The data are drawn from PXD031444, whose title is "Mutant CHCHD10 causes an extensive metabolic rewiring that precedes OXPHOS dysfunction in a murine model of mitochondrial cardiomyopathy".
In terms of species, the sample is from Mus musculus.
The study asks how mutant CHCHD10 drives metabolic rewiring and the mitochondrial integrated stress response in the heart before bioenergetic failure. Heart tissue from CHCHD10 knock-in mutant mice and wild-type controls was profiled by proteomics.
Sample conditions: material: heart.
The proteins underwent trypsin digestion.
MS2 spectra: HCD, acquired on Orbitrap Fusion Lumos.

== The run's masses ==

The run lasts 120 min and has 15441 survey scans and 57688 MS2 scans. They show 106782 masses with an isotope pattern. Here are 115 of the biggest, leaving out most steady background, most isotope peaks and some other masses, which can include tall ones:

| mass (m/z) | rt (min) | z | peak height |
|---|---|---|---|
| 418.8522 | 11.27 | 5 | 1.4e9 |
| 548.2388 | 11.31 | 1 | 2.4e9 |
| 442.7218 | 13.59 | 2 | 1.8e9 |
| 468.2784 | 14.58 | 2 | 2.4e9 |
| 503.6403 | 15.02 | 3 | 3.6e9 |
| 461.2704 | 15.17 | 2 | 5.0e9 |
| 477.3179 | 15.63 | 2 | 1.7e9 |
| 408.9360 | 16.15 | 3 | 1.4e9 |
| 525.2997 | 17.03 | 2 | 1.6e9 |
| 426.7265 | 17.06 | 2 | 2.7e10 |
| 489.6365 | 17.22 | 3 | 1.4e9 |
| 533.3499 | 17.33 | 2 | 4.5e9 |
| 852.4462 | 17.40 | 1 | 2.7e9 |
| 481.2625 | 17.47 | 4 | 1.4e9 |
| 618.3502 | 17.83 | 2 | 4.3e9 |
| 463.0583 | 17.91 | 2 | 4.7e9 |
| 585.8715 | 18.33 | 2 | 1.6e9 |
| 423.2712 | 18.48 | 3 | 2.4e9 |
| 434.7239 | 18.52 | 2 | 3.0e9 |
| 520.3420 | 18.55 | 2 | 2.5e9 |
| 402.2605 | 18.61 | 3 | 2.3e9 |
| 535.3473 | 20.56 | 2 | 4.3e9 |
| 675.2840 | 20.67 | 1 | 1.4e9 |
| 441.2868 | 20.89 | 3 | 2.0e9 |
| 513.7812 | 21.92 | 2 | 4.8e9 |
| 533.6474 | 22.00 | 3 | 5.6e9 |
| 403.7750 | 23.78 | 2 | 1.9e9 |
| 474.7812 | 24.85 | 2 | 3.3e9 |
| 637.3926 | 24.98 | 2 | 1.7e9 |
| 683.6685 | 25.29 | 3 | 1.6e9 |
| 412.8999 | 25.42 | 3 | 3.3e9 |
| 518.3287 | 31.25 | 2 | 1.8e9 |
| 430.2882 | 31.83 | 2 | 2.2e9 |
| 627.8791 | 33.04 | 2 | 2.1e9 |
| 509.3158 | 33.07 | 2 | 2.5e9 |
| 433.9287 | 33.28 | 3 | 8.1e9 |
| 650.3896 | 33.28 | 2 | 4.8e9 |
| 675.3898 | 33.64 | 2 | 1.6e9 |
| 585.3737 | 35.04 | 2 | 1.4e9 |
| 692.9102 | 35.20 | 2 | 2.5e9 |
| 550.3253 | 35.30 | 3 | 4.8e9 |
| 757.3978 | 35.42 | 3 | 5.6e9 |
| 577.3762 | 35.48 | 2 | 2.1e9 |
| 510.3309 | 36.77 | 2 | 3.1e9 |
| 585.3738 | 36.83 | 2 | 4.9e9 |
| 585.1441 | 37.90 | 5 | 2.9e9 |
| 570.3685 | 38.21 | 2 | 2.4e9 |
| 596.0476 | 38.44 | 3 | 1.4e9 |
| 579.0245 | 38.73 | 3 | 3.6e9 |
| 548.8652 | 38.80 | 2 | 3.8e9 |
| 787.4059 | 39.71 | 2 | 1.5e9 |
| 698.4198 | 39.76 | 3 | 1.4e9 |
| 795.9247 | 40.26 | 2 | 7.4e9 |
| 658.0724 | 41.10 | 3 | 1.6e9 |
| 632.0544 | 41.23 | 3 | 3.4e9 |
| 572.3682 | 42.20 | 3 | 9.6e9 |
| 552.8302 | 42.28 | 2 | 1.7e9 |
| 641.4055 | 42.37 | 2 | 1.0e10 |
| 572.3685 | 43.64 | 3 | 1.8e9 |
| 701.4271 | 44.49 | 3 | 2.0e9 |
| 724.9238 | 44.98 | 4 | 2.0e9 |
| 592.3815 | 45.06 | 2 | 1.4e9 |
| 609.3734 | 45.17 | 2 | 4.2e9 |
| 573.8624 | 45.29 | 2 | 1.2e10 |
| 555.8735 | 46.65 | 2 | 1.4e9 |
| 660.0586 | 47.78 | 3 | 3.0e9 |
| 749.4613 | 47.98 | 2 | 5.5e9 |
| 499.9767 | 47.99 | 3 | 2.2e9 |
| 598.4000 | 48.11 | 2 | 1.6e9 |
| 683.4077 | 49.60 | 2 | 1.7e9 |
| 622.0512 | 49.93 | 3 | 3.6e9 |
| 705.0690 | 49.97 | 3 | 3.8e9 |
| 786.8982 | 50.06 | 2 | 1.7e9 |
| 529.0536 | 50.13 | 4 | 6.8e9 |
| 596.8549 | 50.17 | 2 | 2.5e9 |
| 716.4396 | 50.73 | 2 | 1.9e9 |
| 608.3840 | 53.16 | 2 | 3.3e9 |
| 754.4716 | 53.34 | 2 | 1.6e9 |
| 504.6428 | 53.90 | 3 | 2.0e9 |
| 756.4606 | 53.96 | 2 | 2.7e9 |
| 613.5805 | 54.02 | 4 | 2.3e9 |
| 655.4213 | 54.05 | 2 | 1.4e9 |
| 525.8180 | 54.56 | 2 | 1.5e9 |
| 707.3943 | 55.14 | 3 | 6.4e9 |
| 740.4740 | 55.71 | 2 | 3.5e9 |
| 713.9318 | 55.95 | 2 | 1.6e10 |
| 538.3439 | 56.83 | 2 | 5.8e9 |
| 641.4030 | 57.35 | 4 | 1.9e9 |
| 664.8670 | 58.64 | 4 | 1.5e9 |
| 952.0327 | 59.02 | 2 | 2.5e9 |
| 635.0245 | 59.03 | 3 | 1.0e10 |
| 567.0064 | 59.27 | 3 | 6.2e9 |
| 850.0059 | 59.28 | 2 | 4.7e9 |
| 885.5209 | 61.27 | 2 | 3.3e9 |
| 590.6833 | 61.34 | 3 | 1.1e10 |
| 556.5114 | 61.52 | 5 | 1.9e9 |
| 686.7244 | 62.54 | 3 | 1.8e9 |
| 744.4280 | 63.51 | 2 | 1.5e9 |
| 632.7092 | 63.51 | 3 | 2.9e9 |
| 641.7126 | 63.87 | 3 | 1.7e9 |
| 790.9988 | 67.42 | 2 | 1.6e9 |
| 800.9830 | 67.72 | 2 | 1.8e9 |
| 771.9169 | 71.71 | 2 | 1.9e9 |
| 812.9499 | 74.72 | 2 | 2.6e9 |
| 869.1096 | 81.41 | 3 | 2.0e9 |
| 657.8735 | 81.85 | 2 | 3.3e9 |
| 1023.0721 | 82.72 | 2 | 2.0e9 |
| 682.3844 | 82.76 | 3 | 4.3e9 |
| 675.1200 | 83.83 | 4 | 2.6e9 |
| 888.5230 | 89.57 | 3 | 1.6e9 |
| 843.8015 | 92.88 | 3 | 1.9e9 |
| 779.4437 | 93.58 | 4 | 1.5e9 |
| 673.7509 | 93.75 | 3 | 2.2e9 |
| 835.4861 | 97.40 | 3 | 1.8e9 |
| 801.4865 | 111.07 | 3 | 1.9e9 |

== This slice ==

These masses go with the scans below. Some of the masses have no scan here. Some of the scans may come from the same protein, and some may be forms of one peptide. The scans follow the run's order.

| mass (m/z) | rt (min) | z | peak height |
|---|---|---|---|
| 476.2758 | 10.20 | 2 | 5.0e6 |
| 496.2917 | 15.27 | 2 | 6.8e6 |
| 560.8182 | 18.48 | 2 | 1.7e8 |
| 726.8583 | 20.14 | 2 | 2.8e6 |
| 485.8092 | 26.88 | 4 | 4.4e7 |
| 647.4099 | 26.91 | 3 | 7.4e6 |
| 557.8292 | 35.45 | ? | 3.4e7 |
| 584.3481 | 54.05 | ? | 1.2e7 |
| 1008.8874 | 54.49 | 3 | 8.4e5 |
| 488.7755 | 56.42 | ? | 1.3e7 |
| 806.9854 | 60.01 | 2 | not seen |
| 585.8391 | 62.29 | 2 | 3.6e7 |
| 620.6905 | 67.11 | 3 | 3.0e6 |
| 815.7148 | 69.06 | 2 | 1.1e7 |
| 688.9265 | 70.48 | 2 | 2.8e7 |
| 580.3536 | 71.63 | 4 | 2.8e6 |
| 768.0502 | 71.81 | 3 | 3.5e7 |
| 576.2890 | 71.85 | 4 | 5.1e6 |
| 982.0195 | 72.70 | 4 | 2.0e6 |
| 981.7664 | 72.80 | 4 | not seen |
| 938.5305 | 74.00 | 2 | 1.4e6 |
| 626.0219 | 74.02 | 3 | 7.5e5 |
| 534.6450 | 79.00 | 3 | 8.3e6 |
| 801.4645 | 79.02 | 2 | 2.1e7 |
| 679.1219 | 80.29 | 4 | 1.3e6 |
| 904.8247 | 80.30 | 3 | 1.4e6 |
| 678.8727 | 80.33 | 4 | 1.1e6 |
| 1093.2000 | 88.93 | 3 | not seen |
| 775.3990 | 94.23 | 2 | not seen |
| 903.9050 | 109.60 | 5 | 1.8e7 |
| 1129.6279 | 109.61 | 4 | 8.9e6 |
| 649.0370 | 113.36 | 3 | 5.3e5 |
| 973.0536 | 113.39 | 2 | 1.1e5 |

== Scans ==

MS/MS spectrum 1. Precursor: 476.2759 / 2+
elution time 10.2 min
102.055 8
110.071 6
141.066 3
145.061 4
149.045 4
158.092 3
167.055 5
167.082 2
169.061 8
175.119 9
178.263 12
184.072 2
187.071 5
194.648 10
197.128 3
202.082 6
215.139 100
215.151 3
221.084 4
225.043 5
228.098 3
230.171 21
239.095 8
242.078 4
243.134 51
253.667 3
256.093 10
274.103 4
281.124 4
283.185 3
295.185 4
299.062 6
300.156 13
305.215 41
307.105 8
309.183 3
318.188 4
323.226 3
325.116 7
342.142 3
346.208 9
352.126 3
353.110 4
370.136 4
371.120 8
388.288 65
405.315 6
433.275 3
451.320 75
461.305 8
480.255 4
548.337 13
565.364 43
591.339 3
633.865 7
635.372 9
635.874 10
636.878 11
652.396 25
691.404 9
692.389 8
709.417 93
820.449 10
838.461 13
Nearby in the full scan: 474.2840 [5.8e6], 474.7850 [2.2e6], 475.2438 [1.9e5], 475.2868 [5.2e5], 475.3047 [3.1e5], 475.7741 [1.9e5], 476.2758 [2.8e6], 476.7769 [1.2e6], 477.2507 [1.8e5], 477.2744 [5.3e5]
Best match: [Acetyl]-VTGSGGK[TMTpro] - very weak, 35% or none of these - moderate, 65%
Fragment matches:
145.061 internal GS
184.072 internal GSG-18
202.082 internal GSG
215.139 a2
243.134 b2
300.156 b3
305.215 whole tag
318.188 y4-17^2
346.208 y5-18^2
451.320 y1
548.337 y3-17
565.364 y3
635.372 y4-17
652.396 y4
691.404 y5-18
692.389 y5-17
709.417 y5

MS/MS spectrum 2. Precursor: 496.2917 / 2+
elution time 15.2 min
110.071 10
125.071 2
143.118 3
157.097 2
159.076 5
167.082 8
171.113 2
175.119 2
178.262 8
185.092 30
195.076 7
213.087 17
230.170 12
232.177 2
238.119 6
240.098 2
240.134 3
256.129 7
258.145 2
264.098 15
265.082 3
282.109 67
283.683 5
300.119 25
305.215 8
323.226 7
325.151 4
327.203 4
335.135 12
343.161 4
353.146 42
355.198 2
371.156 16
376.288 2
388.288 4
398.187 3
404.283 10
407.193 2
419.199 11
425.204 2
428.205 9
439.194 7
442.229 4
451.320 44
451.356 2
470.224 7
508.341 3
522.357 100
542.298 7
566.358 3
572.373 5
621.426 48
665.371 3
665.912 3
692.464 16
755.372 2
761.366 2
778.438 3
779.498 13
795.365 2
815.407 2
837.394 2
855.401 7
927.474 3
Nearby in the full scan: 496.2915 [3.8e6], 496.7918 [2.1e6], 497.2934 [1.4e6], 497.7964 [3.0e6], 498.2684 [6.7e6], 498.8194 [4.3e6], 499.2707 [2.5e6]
Best match: DPSAVAK[TMTpro] - strong, 95%
Fragment matches:
143.118 internal AV-28
159.076 internal SA
171.113 internal AV
185.092 a2
195.076 b2-18
213.087 b2
238.119 internal PSA-18
240.134 internal SAV-18
256.129 internal PSA
258.145 internal SAV
282.109 b3-18
300.119 b3
305.215 whole tag
343.161 a4
353.146 b4-18
355.198 internal PSAV
371.156 b4
442.229 a5
451.320 y1
470.224 b5
522.357 y2
621.426 y3
692.464 y4
779.498 y5

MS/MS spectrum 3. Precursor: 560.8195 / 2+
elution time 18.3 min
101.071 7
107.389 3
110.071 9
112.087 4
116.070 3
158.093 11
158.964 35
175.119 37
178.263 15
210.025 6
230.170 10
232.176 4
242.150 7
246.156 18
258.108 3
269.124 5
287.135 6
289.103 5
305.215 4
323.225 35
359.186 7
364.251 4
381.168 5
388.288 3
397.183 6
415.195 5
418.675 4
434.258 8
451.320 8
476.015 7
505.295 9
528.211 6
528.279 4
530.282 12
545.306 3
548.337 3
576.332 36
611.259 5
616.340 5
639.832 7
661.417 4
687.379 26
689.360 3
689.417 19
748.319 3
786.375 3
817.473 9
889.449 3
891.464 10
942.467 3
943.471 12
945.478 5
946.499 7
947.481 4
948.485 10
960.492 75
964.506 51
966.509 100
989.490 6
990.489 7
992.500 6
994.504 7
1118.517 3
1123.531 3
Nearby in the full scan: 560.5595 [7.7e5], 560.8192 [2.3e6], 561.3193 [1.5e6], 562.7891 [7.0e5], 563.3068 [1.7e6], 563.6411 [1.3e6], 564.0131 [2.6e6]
Best match: [TMTpro]-EAALQER - very strong, 99%
Fragment matches:
101.071 imm(Q)
112.087 imm(R-17)
158.093 y1-17
175.119 y1
287.135 y2-17
305.215 whole tag
415.195 y3-17
434.258 b1
505.295 b2
528.279 y4-17
545.306 y4
548.337 a3
576.332 b3
616.340 y5
661.417 a4
687.379 y6
689.417 b4
817.473 b5

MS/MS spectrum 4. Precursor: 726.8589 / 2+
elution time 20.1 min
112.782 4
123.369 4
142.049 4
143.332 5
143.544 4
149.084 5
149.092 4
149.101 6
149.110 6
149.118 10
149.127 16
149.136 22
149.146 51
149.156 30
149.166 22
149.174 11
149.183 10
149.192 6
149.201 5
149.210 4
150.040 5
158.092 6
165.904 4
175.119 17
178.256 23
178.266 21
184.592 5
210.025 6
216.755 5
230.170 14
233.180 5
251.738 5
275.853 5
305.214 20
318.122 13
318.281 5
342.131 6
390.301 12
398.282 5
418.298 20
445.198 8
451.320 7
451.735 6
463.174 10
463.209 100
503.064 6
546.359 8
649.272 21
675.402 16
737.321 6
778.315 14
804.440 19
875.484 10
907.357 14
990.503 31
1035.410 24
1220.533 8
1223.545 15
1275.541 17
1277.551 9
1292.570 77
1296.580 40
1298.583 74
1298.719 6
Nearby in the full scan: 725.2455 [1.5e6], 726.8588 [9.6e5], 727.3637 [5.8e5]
Best match: [TMTpro]-LQEEADQC[Carbamidomethyl]R - very strong, 99%
Fragment matches:
158.092 y1-17
175.119 y1
305.214 whole tag
318.122 y2-17
390.301 a1
418.298 b1
445.198 y3-18
463.209 y3
546.359 b2
649.272 y5
675.402 b3
778.315 y6
804.440 b4
875.484 b5
907.357 y7
990.503 b6
1035.410 y8

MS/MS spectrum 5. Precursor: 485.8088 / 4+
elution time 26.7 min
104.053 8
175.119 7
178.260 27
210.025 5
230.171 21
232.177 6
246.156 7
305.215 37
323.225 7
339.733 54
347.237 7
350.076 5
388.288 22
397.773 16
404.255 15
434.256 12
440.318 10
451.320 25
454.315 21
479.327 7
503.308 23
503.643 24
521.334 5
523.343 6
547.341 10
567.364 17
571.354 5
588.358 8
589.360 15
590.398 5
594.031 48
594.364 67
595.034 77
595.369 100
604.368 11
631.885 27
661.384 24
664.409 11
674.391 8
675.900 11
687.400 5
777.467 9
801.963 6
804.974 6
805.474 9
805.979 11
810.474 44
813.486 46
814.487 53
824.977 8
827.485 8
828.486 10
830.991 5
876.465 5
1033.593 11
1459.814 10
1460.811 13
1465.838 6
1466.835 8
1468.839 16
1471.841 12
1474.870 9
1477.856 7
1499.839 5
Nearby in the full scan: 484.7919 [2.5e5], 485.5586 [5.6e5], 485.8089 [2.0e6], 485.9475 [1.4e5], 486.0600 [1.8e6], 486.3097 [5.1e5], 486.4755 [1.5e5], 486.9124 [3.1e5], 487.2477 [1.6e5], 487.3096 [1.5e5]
Best match: [TMTpro]-GK[TMTpro]LPEEARK[TMTpro] - very strong, 99%
Fragment matches:
305.215 whole tag
339.733 y3^2
397.773 b2^2
404.255 y4^2
451.320 y1
454.315 b3^2
567.364 b5^2
590.398 y2-17
631.885 b6^2
1033.593 y6

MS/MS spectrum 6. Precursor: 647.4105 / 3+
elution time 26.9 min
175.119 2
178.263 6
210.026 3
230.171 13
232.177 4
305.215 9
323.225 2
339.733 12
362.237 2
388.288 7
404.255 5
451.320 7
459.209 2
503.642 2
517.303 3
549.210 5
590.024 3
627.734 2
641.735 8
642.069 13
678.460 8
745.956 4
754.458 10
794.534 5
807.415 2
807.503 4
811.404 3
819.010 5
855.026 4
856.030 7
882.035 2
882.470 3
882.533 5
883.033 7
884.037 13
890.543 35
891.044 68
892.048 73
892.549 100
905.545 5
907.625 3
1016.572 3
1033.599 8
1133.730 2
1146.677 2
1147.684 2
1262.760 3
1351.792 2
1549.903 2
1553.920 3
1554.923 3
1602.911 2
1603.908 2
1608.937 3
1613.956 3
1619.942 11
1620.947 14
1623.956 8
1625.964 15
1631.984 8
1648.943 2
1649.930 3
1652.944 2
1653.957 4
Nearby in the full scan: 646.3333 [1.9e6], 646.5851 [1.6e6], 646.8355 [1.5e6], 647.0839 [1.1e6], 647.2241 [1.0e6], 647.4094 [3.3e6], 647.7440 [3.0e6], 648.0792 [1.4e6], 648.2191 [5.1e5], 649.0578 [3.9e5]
Same neutral mass as scan 5, in a different charge state and at about the same time. The peaks in common include that scan's y1, y3^2, y4^2 and y6.
Best match: [TMTpro]-GK[TMTpro]LPEEARK[TMTpro] - strong, 90%
Fragment matches:
305.215 whole tag
339.733 y3^2
362.237 b1
404.255 y4^2
451.320 y1
517.303 y6^2
641.735 parent-17^3
642.069 parent-17^3 iso1
678.460 y3
794.534 b2
807.503 y4
907.625 b3
1016.572 y6-17
1033.599 y6
1133.730 b5
1146.677 y7
1147.684 y7 iso1
1262.760 b6

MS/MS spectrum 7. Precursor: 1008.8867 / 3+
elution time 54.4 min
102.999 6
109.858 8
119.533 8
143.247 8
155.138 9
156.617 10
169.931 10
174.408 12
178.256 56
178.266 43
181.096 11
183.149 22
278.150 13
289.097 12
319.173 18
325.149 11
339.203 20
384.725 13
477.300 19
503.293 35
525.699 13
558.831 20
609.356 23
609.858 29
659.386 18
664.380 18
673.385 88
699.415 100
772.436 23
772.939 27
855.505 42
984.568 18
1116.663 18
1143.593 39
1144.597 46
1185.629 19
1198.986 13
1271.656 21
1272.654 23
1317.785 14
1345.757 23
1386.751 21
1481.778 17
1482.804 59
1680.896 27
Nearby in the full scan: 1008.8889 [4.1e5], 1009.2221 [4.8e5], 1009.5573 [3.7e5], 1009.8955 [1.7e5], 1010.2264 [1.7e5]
Best match: [TMTpro]-K[TMTpro]SEYTQPTPIQC[Carbamidomethyl]QGVPVALSGR - very strong, 99%
Fragment matches:
289.097 internal QC[Carbamidomethyl]
319.173 y3
339.203 internal PIQ
477.300 b3^2
503.293 y5
558.831 b4^2
609.356 b5^2
609.858 b5^2 iso1
664.380 b6-18^2
673.385 b6^2
699.415 y7
772.436 b8^2
772.939 b8^2 iso1
855.505 y9
1116.663 b4
1143.593 y11
1144.597 y11 iso1
1271.656 y12
1272.654 y12 iso1
1345.757 b6
1481.778 y14

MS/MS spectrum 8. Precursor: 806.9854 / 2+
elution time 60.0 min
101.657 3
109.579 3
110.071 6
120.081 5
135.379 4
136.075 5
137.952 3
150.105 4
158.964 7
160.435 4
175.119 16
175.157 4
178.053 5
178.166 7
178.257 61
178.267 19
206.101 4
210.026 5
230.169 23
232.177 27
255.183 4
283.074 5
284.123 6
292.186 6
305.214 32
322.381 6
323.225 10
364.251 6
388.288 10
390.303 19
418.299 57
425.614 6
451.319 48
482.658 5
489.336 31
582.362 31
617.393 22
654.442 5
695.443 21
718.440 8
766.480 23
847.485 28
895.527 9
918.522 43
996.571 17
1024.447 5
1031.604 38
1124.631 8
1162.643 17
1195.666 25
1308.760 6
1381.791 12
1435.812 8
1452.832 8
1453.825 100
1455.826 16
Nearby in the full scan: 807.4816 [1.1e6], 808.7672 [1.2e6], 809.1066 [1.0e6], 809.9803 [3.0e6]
Best match: [TMTpro]-LAQTEALMK[TMTpro] - very strong, 99%
Fragment matches:
305.214 whole tag
390.303 a1
418.299 b1
451.319 y1
489.336 b2
582.362 y2
617.393 b3
695.443 y3
718.440 b4
766.480 y4
847.485 b5
895.527 y5
918.522 b6
996.571 y6
1031.604 b7
1124.631 y7
1162.643 b8
1195.666 y8

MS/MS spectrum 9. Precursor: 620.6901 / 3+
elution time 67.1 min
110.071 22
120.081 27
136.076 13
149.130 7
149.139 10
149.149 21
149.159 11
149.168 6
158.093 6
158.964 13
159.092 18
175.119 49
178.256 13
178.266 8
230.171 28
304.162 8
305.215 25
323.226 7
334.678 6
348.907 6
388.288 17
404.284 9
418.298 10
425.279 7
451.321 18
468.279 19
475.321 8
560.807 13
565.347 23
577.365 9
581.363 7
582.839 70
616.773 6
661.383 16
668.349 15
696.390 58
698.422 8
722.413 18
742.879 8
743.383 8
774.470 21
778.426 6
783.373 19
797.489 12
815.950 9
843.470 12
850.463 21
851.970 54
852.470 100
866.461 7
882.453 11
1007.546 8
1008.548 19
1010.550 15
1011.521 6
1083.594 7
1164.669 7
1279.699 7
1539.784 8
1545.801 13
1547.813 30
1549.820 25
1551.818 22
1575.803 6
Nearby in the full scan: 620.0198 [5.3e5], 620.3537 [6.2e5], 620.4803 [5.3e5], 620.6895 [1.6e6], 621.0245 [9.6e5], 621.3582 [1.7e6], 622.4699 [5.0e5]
Best match: [TMTpro]-YIDWEK[TMTpro]LER - very strong, 99%
Fragment matches:
136.076 imm(Y)
158.093 y1-17
159.092 imm(W)
175.119 y1
304.162 y2
305.215 whole tag
425.279 y4^2
468.279 b1
581.363 b2
582.839 y6^2
696.390 b3
722.413 b6^2
843.470 b8^2
1011.521 b5
1164.669 y6
1279.699 y7

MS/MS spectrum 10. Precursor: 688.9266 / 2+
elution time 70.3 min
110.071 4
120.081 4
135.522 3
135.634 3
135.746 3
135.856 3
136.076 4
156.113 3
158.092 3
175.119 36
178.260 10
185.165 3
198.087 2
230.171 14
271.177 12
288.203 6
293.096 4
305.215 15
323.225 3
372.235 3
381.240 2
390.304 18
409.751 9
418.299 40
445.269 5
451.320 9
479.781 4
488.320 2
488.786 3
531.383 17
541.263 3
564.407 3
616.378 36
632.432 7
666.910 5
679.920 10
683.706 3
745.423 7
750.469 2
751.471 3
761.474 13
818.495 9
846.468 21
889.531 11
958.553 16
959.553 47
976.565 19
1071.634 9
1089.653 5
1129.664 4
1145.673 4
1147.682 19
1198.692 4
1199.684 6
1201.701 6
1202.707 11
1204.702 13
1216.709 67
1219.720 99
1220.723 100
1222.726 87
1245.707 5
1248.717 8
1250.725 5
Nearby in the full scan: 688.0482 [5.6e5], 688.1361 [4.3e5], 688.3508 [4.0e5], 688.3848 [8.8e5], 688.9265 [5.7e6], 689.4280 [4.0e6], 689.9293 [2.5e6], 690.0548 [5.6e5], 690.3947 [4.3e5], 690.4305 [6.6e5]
Best match: [TMTpro]-IITEGASILR - very strong, 99%
Fragment matches:
158.092 y1-17
175.119 y1
271.177 y2-17
288.203 y2
305.215 whole tag
390.304 a1
418.299 b1
488.320 y4
531.383 b2
616.378 y6
632.432 b3
679.920 parent-18^2
745.423 y7
761.474 b4
818.495 b5
846.468 y8
889.531 b6
958.553 b7-18
959.553 y9
976.565 b7
1071.634 b8-18
1089.653 b8

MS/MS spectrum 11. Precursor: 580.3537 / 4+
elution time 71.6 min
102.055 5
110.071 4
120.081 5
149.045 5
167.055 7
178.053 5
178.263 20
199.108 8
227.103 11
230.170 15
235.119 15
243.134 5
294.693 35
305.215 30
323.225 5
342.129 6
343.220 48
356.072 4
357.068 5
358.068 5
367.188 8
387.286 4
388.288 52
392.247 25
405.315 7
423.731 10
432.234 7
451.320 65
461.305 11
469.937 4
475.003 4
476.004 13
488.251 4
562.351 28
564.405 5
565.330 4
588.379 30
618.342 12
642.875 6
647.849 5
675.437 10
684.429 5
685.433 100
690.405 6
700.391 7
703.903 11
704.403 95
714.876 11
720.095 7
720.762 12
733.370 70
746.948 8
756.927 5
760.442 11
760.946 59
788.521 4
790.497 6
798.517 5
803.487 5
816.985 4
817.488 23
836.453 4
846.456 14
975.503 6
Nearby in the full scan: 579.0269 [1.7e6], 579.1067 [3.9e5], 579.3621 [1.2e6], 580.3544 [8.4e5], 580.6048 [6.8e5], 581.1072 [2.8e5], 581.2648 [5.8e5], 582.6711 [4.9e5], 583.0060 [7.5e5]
Best match: [TMTpro]-SPEDLEK[TMTpro]LLPHK[TMTpro] - very strong, 99%
Fragment matches:
102.055 imm(E)
110.071 imm(H)
199.108 internal PE-28
227.103 internal PE
235.119 internal PH
243.134 internal LE
294.693 y2^2
305.215 whole tag
342.129 internal PED
343.220 y3^2
392.247 b1
451.320 y1
461.305 a2
562.351 internal EK[TMTpro]
588.379 y2
618.342 b3
675.437 internal LEK[TMTpro]
685.433 y3
704.403 b7^2
733.370 b4
760.946 b8^2
788.521 internal LEK[TMTpro]L
798.517 y4
817.488 b9^2
846.456 b5
975.503 b6

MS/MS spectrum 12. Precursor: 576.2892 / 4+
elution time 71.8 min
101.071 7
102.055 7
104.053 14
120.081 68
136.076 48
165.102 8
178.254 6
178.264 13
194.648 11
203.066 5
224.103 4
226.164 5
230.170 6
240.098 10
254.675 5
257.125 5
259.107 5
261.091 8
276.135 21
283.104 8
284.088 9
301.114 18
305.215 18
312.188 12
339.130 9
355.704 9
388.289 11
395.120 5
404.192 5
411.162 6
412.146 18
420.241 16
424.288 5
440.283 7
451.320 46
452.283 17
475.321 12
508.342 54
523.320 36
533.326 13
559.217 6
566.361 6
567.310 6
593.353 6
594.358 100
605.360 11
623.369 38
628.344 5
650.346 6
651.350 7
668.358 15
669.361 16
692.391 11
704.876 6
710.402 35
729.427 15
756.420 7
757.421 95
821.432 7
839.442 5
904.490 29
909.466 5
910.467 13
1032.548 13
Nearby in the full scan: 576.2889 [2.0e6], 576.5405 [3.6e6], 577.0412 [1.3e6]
Best match: [TMTpro]-FAAYFQQGDMESN[Deamidated]GK[TMTpro] - very strong, 99%
Fragment matches:
101.071 imm(Q)
102.055 imm(E)
104.053 imm(M)
120.081 imm(F)
136.076 imm(Y)
203.066 internal SN[Deamidated]
226.164 y1^2
254.675 y2^2
257.125 internal QQ
261.091 internal ME
276.135 internal FQ
301.114 internal QGD
305.215 whole tag
312.188 y3^2
355.704 y4^2
404.192 internal FQQ
424.288 a1
451.320 y1
452.283 b1
508.342 y2
523.320 b2
566.361 a3
594.358 b3
605.360 y3-18
623.369 y3
692.391 y4-18
710.402 y4
729.427 a4
757.421 b4
821.432 y5-18
839.442 y5
904.490 b5
1032.548 b6

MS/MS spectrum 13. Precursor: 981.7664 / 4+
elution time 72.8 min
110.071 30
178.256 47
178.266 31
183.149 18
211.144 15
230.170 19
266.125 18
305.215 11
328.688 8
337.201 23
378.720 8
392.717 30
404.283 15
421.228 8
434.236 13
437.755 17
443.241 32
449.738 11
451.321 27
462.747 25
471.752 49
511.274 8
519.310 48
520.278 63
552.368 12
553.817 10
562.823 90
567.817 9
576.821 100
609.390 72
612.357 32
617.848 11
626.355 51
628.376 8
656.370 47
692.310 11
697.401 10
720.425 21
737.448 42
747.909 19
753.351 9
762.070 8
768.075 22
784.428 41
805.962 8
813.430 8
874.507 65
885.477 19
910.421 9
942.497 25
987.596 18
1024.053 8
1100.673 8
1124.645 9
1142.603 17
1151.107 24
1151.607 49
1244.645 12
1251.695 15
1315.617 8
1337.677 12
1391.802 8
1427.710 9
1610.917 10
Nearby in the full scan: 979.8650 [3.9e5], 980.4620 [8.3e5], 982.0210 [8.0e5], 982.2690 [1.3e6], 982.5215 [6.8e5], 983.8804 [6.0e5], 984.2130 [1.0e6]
Best match: [TMTpro]-VDHQTGPIVWGEPGTNGQHAFYQLIHQGTK[TMTpro] - very strong, 99%
Fragment matches:
110.071 imm(H)
183.149 internal PI-28
211.144 internal PI
266.125 internal HQ
305.215 whole tag
328.688 b3^2
392.717 b4^2
404.283 b1
434.236 b5-18^2
437.755 y5^2
443.241 b5^2
451.321 y1
462.747 b6-18^2
471.752 b6^2
511.274 b7-18^2
519.310 b2
520.278 b7^2
552.368 y2
567.817 b8-18^2
576.821 b8^2
609.390 y3
617.848 b9-17^2
626.355 b9^2
628.376 a3
656.370 b3
720.425 y4-17
737.448 y4
747.909 b11^2
784.428 b4
874.507 y5
885.477 b5
942.497 b6
987.596 y6
1100.673 y7
1142.603 y18-17^2
1151.107 y18^2
1151.607 y18^2 iso1
1251.695 b9
1391.802 y9

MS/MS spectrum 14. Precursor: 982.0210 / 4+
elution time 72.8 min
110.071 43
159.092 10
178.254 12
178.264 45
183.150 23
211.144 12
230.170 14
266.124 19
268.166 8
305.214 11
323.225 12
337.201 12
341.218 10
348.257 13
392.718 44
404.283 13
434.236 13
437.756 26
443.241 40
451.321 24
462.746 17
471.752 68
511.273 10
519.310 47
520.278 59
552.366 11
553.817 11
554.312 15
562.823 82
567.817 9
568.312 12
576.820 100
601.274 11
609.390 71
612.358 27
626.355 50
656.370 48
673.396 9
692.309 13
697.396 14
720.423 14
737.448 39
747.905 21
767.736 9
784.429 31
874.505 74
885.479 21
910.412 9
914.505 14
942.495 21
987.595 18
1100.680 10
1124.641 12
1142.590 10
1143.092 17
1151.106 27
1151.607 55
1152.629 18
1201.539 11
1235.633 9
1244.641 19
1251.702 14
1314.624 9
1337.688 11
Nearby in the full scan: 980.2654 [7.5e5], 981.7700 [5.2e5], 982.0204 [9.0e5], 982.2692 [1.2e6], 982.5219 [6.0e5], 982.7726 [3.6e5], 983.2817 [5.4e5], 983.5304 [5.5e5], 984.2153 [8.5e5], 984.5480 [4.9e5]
Best match: [TMTpro]-VDHQTGPIVWGEPGTNGQHAFYQLIHQGTK[TMTpro] picked at isotope +1 - moderate, 70% or [TMTpro]-VDHQTGPIVWGEPGTN[Deamidated]GQHAFYQLIHQGTK[TMTpro] - very weak, 15% or none of these - very weak, 15%
The 1 Da shift has two readings: isotope or deamidation.
Fragment matches, assuming the first:
110.071 imm(H)
159.092 imm(W)
183.150 internal PI-28
211.144 internal PI
266.124 internal HQ
268.166 internal GPI
305.214 whole tag
392.718 b4^2
404.283 b1
434.236 b5-18^2
437.756 y5^2
443.241 b5^2
451.321 y1
462.746 b6-18^2
471.752 b6^2
511.273 b7-18^2
519.310 b2
520.278 b7^2
552.366 y2
567.817 b8-18^2
568.312 b8-17^2
576.820 b8^2
609.390 y3
626.355 b9^2
656.370 b3
720.423 y4-17
737.448 y4
747.905 b11^2
767.736 y18^3
784.429 b4
874.505 y5
885.479 b5
914.505 a6
942.495 b6
987.595 y6
1100.680 y7
1124.641 a8
1142.590 y18-17^2
1143.092 y18-17^2 iso1
1151.106 y18^2
1151.607 y18^2 iso1
1152.629 b8
1235.633 y20-17^2
1251.702 b9

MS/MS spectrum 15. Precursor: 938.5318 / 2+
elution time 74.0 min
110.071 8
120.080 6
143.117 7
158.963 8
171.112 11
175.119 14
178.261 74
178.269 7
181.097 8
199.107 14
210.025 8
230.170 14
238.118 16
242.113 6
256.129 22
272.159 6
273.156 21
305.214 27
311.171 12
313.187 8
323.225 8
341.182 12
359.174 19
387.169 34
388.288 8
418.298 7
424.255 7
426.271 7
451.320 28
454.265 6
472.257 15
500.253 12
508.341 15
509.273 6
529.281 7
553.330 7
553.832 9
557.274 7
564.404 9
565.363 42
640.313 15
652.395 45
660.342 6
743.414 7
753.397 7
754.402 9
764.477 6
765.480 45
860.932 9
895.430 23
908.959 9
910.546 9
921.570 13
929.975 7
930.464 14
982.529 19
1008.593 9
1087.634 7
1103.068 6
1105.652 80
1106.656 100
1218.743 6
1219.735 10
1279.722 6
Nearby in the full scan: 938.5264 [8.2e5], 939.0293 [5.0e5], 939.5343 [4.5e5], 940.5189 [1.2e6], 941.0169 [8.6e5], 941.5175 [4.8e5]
Best match: GLTPTGMLPSGVLSGGK[TMTpro] - very strong, 99%
Fragment matches:
143.117 a2
171.112 b2
238.118 internal PTG-18
242.113 internal PSG
256.129 internal PTG
272.159 b3
305.214 whole tag
341.182 internal PSGV
387.169 internal PTGM
451.320 y1
454.265 internal PSGVL
500.253 internal PTGML
508.341 y2
509.273 b6-18
553.330 y9^2
553.832 y9^2 iso1
565.363 y3
640.313 b7-18
652.395 y4
753.397 b8-18
765.480 y5
921.570 y7
1008.593 y8
1087.634 y9-18
1105.652 y9
1106.656 y9 iso1
1218.743 y10

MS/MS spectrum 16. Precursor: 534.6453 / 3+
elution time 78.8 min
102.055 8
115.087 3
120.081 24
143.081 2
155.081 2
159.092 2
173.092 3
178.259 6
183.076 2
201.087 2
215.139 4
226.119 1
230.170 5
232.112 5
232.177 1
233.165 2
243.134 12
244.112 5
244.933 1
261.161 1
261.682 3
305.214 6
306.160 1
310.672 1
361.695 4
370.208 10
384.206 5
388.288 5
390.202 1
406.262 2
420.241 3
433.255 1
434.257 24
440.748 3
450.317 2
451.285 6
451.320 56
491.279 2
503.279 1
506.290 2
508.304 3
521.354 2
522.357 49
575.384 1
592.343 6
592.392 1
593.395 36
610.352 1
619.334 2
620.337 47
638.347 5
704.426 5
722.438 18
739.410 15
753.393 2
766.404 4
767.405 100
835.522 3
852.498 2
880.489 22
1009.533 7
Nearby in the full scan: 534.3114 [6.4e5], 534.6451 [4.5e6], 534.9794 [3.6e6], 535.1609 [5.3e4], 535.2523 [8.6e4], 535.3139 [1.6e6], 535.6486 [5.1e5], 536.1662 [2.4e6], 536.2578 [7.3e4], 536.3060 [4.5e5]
Best match: [TMTpro]-EWFLEAAK[TMTpro] - very strong, 99%
Fragment matches:
102.055 imm(E)
115.087 internal AA-28
120.081 imm(F)
143.081 internal AA
159.092 imm(W)
173.092 internal EA-28
183.076 internal EA-18
201.087 internal EA
215.139 internal LE-28
233.165 internal FL-28
243.134 internal LE
261.161 internal FL
261.682 y2^2
305.214 whole tag
390.202 internal FLE
406.262 a1
434.257 b1
451.320 y1
522.357 y2
575.384 y3-18
592.343 a2
593.395 y3
620.337 b2
704.426 y4-18
722.438 y4
739.410 a3
767.405 b3
835.522 y5
852.498 a4
880.489 b4
1009.533 b5

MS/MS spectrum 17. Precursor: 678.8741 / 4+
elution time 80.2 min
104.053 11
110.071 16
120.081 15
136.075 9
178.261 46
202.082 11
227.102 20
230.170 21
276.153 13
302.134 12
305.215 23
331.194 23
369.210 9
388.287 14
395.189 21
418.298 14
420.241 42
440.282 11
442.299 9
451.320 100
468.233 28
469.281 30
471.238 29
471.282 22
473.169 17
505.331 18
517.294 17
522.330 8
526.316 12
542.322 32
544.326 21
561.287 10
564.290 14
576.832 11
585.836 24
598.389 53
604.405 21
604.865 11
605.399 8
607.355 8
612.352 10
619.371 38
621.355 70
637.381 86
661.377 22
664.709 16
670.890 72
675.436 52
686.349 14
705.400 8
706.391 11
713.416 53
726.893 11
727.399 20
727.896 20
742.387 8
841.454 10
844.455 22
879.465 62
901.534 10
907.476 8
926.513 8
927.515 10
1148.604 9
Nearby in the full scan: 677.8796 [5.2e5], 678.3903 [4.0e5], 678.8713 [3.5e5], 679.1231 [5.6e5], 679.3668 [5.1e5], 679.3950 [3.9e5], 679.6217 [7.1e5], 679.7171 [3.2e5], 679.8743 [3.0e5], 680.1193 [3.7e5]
Best match: [TMTpro]-LSVAPEMDIMDYC[Carbamidomethyl]K[TMTpro]K[TMTpro] - very strong, 99%
Fragment matches:
104.053 imm(M)
136.075 imm(Y)
305.215 whole tag
418.298 b1
451.320 y1
505.331 b2
522.330 y3^2
604.405 b3
661.377 y5^2
675.436 b4
726.893 y6^2
727.399 y6^2 iso1
727.896 y6^2 iso2
901.534 b6

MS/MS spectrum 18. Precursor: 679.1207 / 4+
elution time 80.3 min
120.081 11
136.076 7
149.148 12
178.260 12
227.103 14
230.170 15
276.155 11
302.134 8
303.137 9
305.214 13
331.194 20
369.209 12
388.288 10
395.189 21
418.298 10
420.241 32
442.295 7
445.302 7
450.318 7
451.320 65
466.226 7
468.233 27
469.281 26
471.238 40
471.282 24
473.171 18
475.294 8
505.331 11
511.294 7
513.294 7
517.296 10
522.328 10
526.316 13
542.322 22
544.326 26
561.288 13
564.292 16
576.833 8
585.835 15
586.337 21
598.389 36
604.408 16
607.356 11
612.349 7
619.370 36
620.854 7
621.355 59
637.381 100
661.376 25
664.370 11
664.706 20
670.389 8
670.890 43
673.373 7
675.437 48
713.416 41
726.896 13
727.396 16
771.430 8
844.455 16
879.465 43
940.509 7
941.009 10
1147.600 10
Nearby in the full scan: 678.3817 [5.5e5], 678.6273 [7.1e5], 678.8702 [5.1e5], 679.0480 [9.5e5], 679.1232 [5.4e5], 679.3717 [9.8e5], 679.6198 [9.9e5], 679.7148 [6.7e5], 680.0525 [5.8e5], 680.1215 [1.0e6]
Best match: [TMTpro]-LSVAPEMDIMDYC[Carbamidomethyl]K[TMTpro]K[TMTpro] picked at isotope +1 - very strong, 99%
Fragment matches:
136.076 imm(Y)
305.214 whole tag
418.298 b1
451.320 y1
505.331 b2
522.328 y3^2
661.376 y5^2
675.437 b4
726.896 y6^2
727.396 y6^2 iso1
1147.600 b8

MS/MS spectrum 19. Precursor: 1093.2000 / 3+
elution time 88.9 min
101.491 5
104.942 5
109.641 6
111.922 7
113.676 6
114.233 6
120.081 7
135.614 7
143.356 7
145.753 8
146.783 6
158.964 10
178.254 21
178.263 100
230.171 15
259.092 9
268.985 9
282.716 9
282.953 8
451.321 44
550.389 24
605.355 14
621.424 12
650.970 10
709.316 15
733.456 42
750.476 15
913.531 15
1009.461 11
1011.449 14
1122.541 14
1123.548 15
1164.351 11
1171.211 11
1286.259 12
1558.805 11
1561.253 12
Best match: [TMTpro]-QTAC[Carbamidomethyl]DELFTNEEEEYSLYEAVK[TMTpro] picked at isotope +1 - strong, 90%
Fragment matches:
120.081 imm(F)
451.321 y1
550.389 y2
605.355 b3
621.424 y3
750.476 y4
913.531 y5
1009.461 b6
1122.541 b7
1123.548 b7 iso1

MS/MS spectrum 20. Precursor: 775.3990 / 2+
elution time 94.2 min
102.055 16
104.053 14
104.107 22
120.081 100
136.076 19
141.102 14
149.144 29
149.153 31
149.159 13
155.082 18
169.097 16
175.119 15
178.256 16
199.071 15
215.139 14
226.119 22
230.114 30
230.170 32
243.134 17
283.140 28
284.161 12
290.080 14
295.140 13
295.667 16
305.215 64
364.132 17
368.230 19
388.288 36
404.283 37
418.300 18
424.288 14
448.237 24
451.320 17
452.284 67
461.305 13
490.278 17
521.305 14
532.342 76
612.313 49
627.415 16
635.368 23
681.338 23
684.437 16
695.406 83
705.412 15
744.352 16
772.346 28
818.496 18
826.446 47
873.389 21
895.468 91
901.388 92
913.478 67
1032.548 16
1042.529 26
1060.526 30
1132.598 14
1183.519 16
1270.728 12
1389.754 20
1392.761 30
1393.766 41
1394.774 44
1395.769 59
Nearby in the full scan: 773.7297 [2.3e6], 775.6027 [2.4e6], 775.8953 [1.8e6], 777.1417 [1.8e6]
Best match: [TMTpro]-VQYMSFLEGTA - very strong, 99%
Fragment matches:
102.055 imm(E)
104.053 imm(M)
120.081 imm(F)
136.076 imm(Y)
230.114 y3-18
305.215 whole tag
404.283 b1
532.342 b2
695.406 b3
826.446 b4
895.468 b5-18
913.478 b5
1042.529 b6-18

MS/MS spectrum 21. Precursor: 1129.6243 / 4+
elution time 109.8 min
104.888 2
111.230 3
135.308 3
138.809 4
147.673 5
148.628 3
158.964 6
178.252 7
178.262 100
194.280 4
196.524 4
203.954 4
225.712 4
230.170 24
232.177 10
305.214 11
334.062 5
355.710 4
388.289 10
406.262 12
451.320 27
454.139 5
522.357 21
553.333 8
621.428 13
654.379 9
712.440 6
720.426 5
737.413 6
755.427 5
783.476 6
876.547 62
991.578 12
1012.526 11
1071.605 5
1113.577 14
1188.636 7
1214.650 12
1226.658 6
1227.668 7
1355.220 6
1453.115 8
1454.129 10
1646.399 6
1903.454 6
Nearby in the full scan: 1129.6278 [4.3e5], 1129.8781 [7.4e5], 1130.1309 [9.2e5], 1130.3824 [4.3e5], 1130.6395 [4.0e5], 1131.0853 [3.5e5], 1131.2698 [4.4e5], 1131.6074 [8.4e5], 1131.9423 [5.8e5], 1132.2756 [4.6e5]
Against scan 2, this peptide measures about 3523.90 Da heavier. Shared peaks include scan 2's y1, y2 and y3.
Best match: [TMTpro]-TFTTQETITNAETAK[TMTpro]EWFLEAAK[TMTpro]DPSAVAK[TMTpro] - strong, 90%
Fragment matches:
305.214 whole tag
406.262 b1
451.320 y1
522.357 y2
553.333 b2
621.428 y3
654.379 b3
712.440 y8^2
737.413 b4-18
755.427 b4
783.476 y10^2
876.547 y6
991.578 y7
1012.526 b6
1113.577 b7
1226.658 b8
1227.668 b8 iso1

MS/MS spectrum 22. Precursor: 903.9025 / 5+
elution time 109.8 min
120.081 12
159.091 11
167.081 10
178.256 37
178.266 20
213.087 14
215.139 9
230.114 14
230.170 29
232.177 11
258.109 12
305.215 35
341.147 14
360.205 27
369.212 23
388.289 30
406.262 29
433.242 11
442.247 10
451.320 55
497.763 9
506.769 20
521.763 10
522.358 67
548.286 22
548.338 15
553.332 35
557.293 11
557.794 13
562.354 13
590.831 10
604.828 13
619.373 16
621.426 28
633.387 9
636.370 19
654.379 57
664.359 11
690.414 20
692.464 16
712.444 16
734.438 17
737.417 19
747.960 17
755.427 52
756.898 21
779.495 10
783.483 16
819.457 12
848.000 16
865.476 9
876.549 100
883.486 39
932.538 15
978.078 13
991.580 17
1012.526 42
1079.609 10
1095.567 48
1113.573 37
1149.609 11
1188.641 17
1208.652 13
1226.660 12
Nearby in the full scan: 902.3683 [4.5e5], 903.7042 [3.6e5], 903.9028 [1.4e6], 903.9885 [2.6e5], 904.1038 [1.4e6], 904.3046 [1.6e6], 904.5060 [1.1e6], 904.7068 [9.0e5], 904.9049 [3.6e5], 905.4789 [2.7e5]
The same neutral mass as scan 21, at another charge and at about the same time. Shared peaks include scan 21's b8, y1, y2, y3, y6, y7, y8^2 and y10^2.
Best match: [TMTpro]-TFTTQETITNAETAK[TMTpro]EWFLEAAK[TMTpro]DPSAVAK[TMTpro] - very strong, 99%
Fragment matches:
120.081 imm(F)
159.091 imm(W)
213.087 internal DP
215.139 internal TI
230.114 internal TQ
258.109 internal QE
305.215 whole tag
406.262 b1
451.320 y1
522.358 y2
548.338 internal K[TMTpro]D
553.332 b2
562.354 internal K[TMTpro]E
619.373 internal AK[TMTpro]D
621.426 y3
633.387 internal AK[TMTpro]E
636.370 b3-18
654.379 b3
690.414 internal AAK[TMTpro]D
692.464 y4
712.444 y8^2
734.438 internal ETAK[TMTpro]
737.417 b4-18
747.960 y9^2
755.427 b4
779.495 y5
783.483 y10^2
848.000 y11^2
865.476 b5-18
876.549 y6
883.486 b5
978.078 y13^2
991.580 y7
1012.526 b6
1095.567 b7-18
1113.573 b7
1208.652 b8-18
1226.660 b8

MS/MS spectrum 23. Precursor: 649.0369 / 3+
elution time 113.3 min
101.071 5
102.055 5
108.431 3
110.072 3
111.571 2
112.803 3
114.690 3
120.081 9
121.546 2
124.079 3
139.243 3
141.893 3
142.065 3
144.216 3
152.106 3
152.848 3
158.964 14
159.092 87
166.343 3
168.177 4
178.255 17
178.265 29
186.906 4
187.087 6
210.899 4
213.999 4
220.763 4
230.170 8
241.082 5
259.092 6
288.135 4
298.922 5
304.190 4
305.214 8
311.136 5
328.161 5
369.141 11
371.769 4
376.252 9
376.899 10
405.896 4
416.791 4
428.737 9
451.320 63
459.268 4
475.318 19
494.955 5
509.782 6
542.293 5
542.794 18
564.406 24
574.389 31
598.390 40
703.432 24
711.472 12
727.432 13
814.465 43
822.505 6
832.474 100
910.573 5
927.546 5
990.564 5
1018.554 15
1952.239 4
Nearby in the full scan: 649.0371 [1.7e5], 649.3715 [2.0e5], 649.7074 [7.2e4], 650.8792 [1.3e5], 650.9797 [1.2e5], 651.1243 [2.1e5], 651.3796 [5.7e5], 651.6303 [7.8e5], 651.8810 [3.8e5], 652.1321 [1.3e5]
Best match: [TMTpro]-AVVEEWLSEFK[TMTpro] - very strong, 99%
Fragment matches:
102.055 imm(E)
120.081 imm(F)
159.092 imm(W)
241.082 internal EE-18
259.092 internal EE
305.214 whole tag
376.252 b1
451.320 y1
475.318 b2
574.389 b3
598.390 y2
703.432 b4
727.432 y3
814.465 y4
832.474 b5
927.546 y5
990.564 a6
1018.554 b6

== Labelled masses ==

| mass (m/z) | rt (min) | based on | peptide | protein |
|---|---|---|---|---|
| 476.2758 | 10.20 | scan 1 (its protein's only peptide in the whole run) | [Acetyl]-VTGSGGK[TMTpro] (only a guess) | Traj44, if the peptide is right (rests on one peptide) |
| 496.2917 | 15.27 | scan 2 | DPSAVAK[TMTpro] | Gpi |
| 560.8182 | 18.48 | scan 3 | [TMTpro]-EAALQER | Fyco1 |
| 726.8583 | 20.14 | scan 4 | [TMTpro]-LQEEADQC[Carbamidomethyl]R | Fyco1 |
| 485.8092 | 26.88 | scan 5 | [TMTpro]-GK[TMTpro]LPEEARK[TMTpro] | Gpi |
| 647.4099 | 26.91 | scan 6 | [TMTpro]-GK[TMTpro]LPEEARK[TMTpro] | Gpi |
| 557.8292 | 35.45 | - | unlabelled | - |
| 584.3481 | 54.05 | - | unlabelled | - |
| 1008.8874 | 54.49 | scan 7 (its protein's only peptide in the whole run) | [TMTpro]-K[TMTpro]SEYTQPTPIQC[Carbamidomethyl]QGVPVALSGR | Ddx42 (rests on one peptide) |
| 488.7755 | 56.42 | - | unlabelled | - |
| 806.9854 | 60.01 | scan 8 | [TMTpro]-LAQTEALMK[TMTpro] | Gpi |
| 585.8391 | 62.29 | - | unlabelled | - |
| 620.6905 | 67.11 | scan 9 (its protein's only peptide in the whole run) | [TMTpro]-YIDWEK[TMTpro]LER | Prkcb (rests on one peptide) |
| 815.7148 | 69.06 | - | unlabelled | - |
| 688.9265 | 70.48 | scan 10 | [TMTpro]-IITEGASILR | Ppp3ca |
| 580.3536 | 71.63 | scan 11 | [TMTpro]-SPEDLEK[TMTpro]LLPHK[TMTpro] | Gpi |
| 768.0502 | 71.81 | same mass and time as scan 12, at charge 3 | [TMTpro]-FAAYFQQGDMESN[Deamidated]GK[TMTpro] | Gpi |
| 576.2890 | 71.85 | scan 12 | [TMTpro]-FAAYFQQGDMESN[Deamidated]GK[TMTpro] | Gpi |
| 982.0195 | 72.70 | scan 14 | [TMTpro]-VDHQTGPIVWGEPGTNGQHAFYQLIHQGTK[TMTpro] picked at isotope +1 (uncertain) | Gpi |
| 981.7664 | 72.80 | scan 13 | [TMTpro]-VDHQTGPIVWGEPGTNGQHAFYQLIHQGTK[TMTpro] | Gpi |
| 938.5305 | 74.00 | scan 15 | GLTPTGMLPSGVLSGGK[TMTpro] | Ppp3ca |
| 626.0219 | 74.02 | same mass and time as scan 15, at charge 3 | GLTPTGMLPSGVLSGGK[TMTpro] | Ppp3ca |
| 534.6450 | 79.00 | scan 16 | [TMTpro]-EWFLEAAK[TMTpro] | Gpi |
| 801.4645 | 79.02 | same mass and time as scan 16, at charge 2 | [TMTpro]-EWFLEAAK[TMTpro] | Gpi |
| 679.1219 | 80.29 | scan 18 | [TMTpro]-LSVAPEMDIMDYC[Carbamidomethyl]K[TMTpro]K[TMTpro] picked at isotope +1 | Otulin |
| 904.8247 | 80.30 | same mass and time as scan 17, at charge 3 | [TMTpro]-LSVAPEMDIMDYC[Carbamidomethyl]K[TMTpro]K[TMTpro] | Otulin |
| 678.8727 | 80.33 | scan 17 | [TMTpro]-LSVAPEMDIMDYC[Carbamidomethyl]K[TMTpro]K[TMTpro] | Otulin |
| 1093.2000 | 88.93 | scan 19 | [TMTpro]-QTAC[Carbamidomethyl]DELFTNEEEEYSLYEAVK[TMTpro] picked at isotope +1 | Otulin |
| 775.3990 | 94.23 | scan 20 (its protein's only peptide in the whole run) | [TMTpro]-VQYMSFLEGTA | Adi1 (rests on one peptide) |
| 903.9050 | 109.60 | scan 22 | [TMTpro]-TFTTQETITNAETAK[TMTpro]EWFLEAAK[TMTpro]DPSAVAK[TMTpro] | Gpi |
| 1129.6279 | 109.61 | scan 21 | [TMTpro]-TFTTQETITNAETAK[TMTpro]EWFLEAAK[TMTpro]DPSAVAK[TMTpro] | Gpi |
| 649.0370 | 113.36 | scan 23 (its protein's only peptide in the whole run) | [TMTpro]-AVVEEWLSEFK[TMTpro] | Hycc2 (rests on one peptide) |
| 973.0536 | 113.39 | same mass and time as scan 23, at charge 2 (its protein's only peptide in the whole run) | [TMTpro]-AVVEEWLSEFK[TMTpro] | Hycc2 (rests on one peptide) |

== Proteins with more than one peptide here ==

- Scans 2, 5, 6, 8, 11, 12, 13, 14, 16, 21 and 22: 8 peptides of Glucose-6-phosphate isomerase (Gpi, P06745). These scans cover residues 212-241, 348-362, 371-400, 430-447 and 455-466 of its 558 residues.
- Scans 3 and 4: 2 peptides of FYVE and coiled-coil domain-containing protein 1 (Fyco1, Q8VDC1). These scans cover residues 676-684 and 897-903 of its 1437 residues.
- Scans 10 and 15: 2 peptides of Protein phosphatase 3 catalytic subunit alpha (Ppp3ca, P63328). These scans cover residues 64-73 and 425-441 of its 521 residues.
- Scans 17, 18 and 19: 2 peptides of Ubiquitin thioesterase otulin (Otulin, Q3UCV8). These scans cover residues 80-94 and 212-233 of its 352 residues.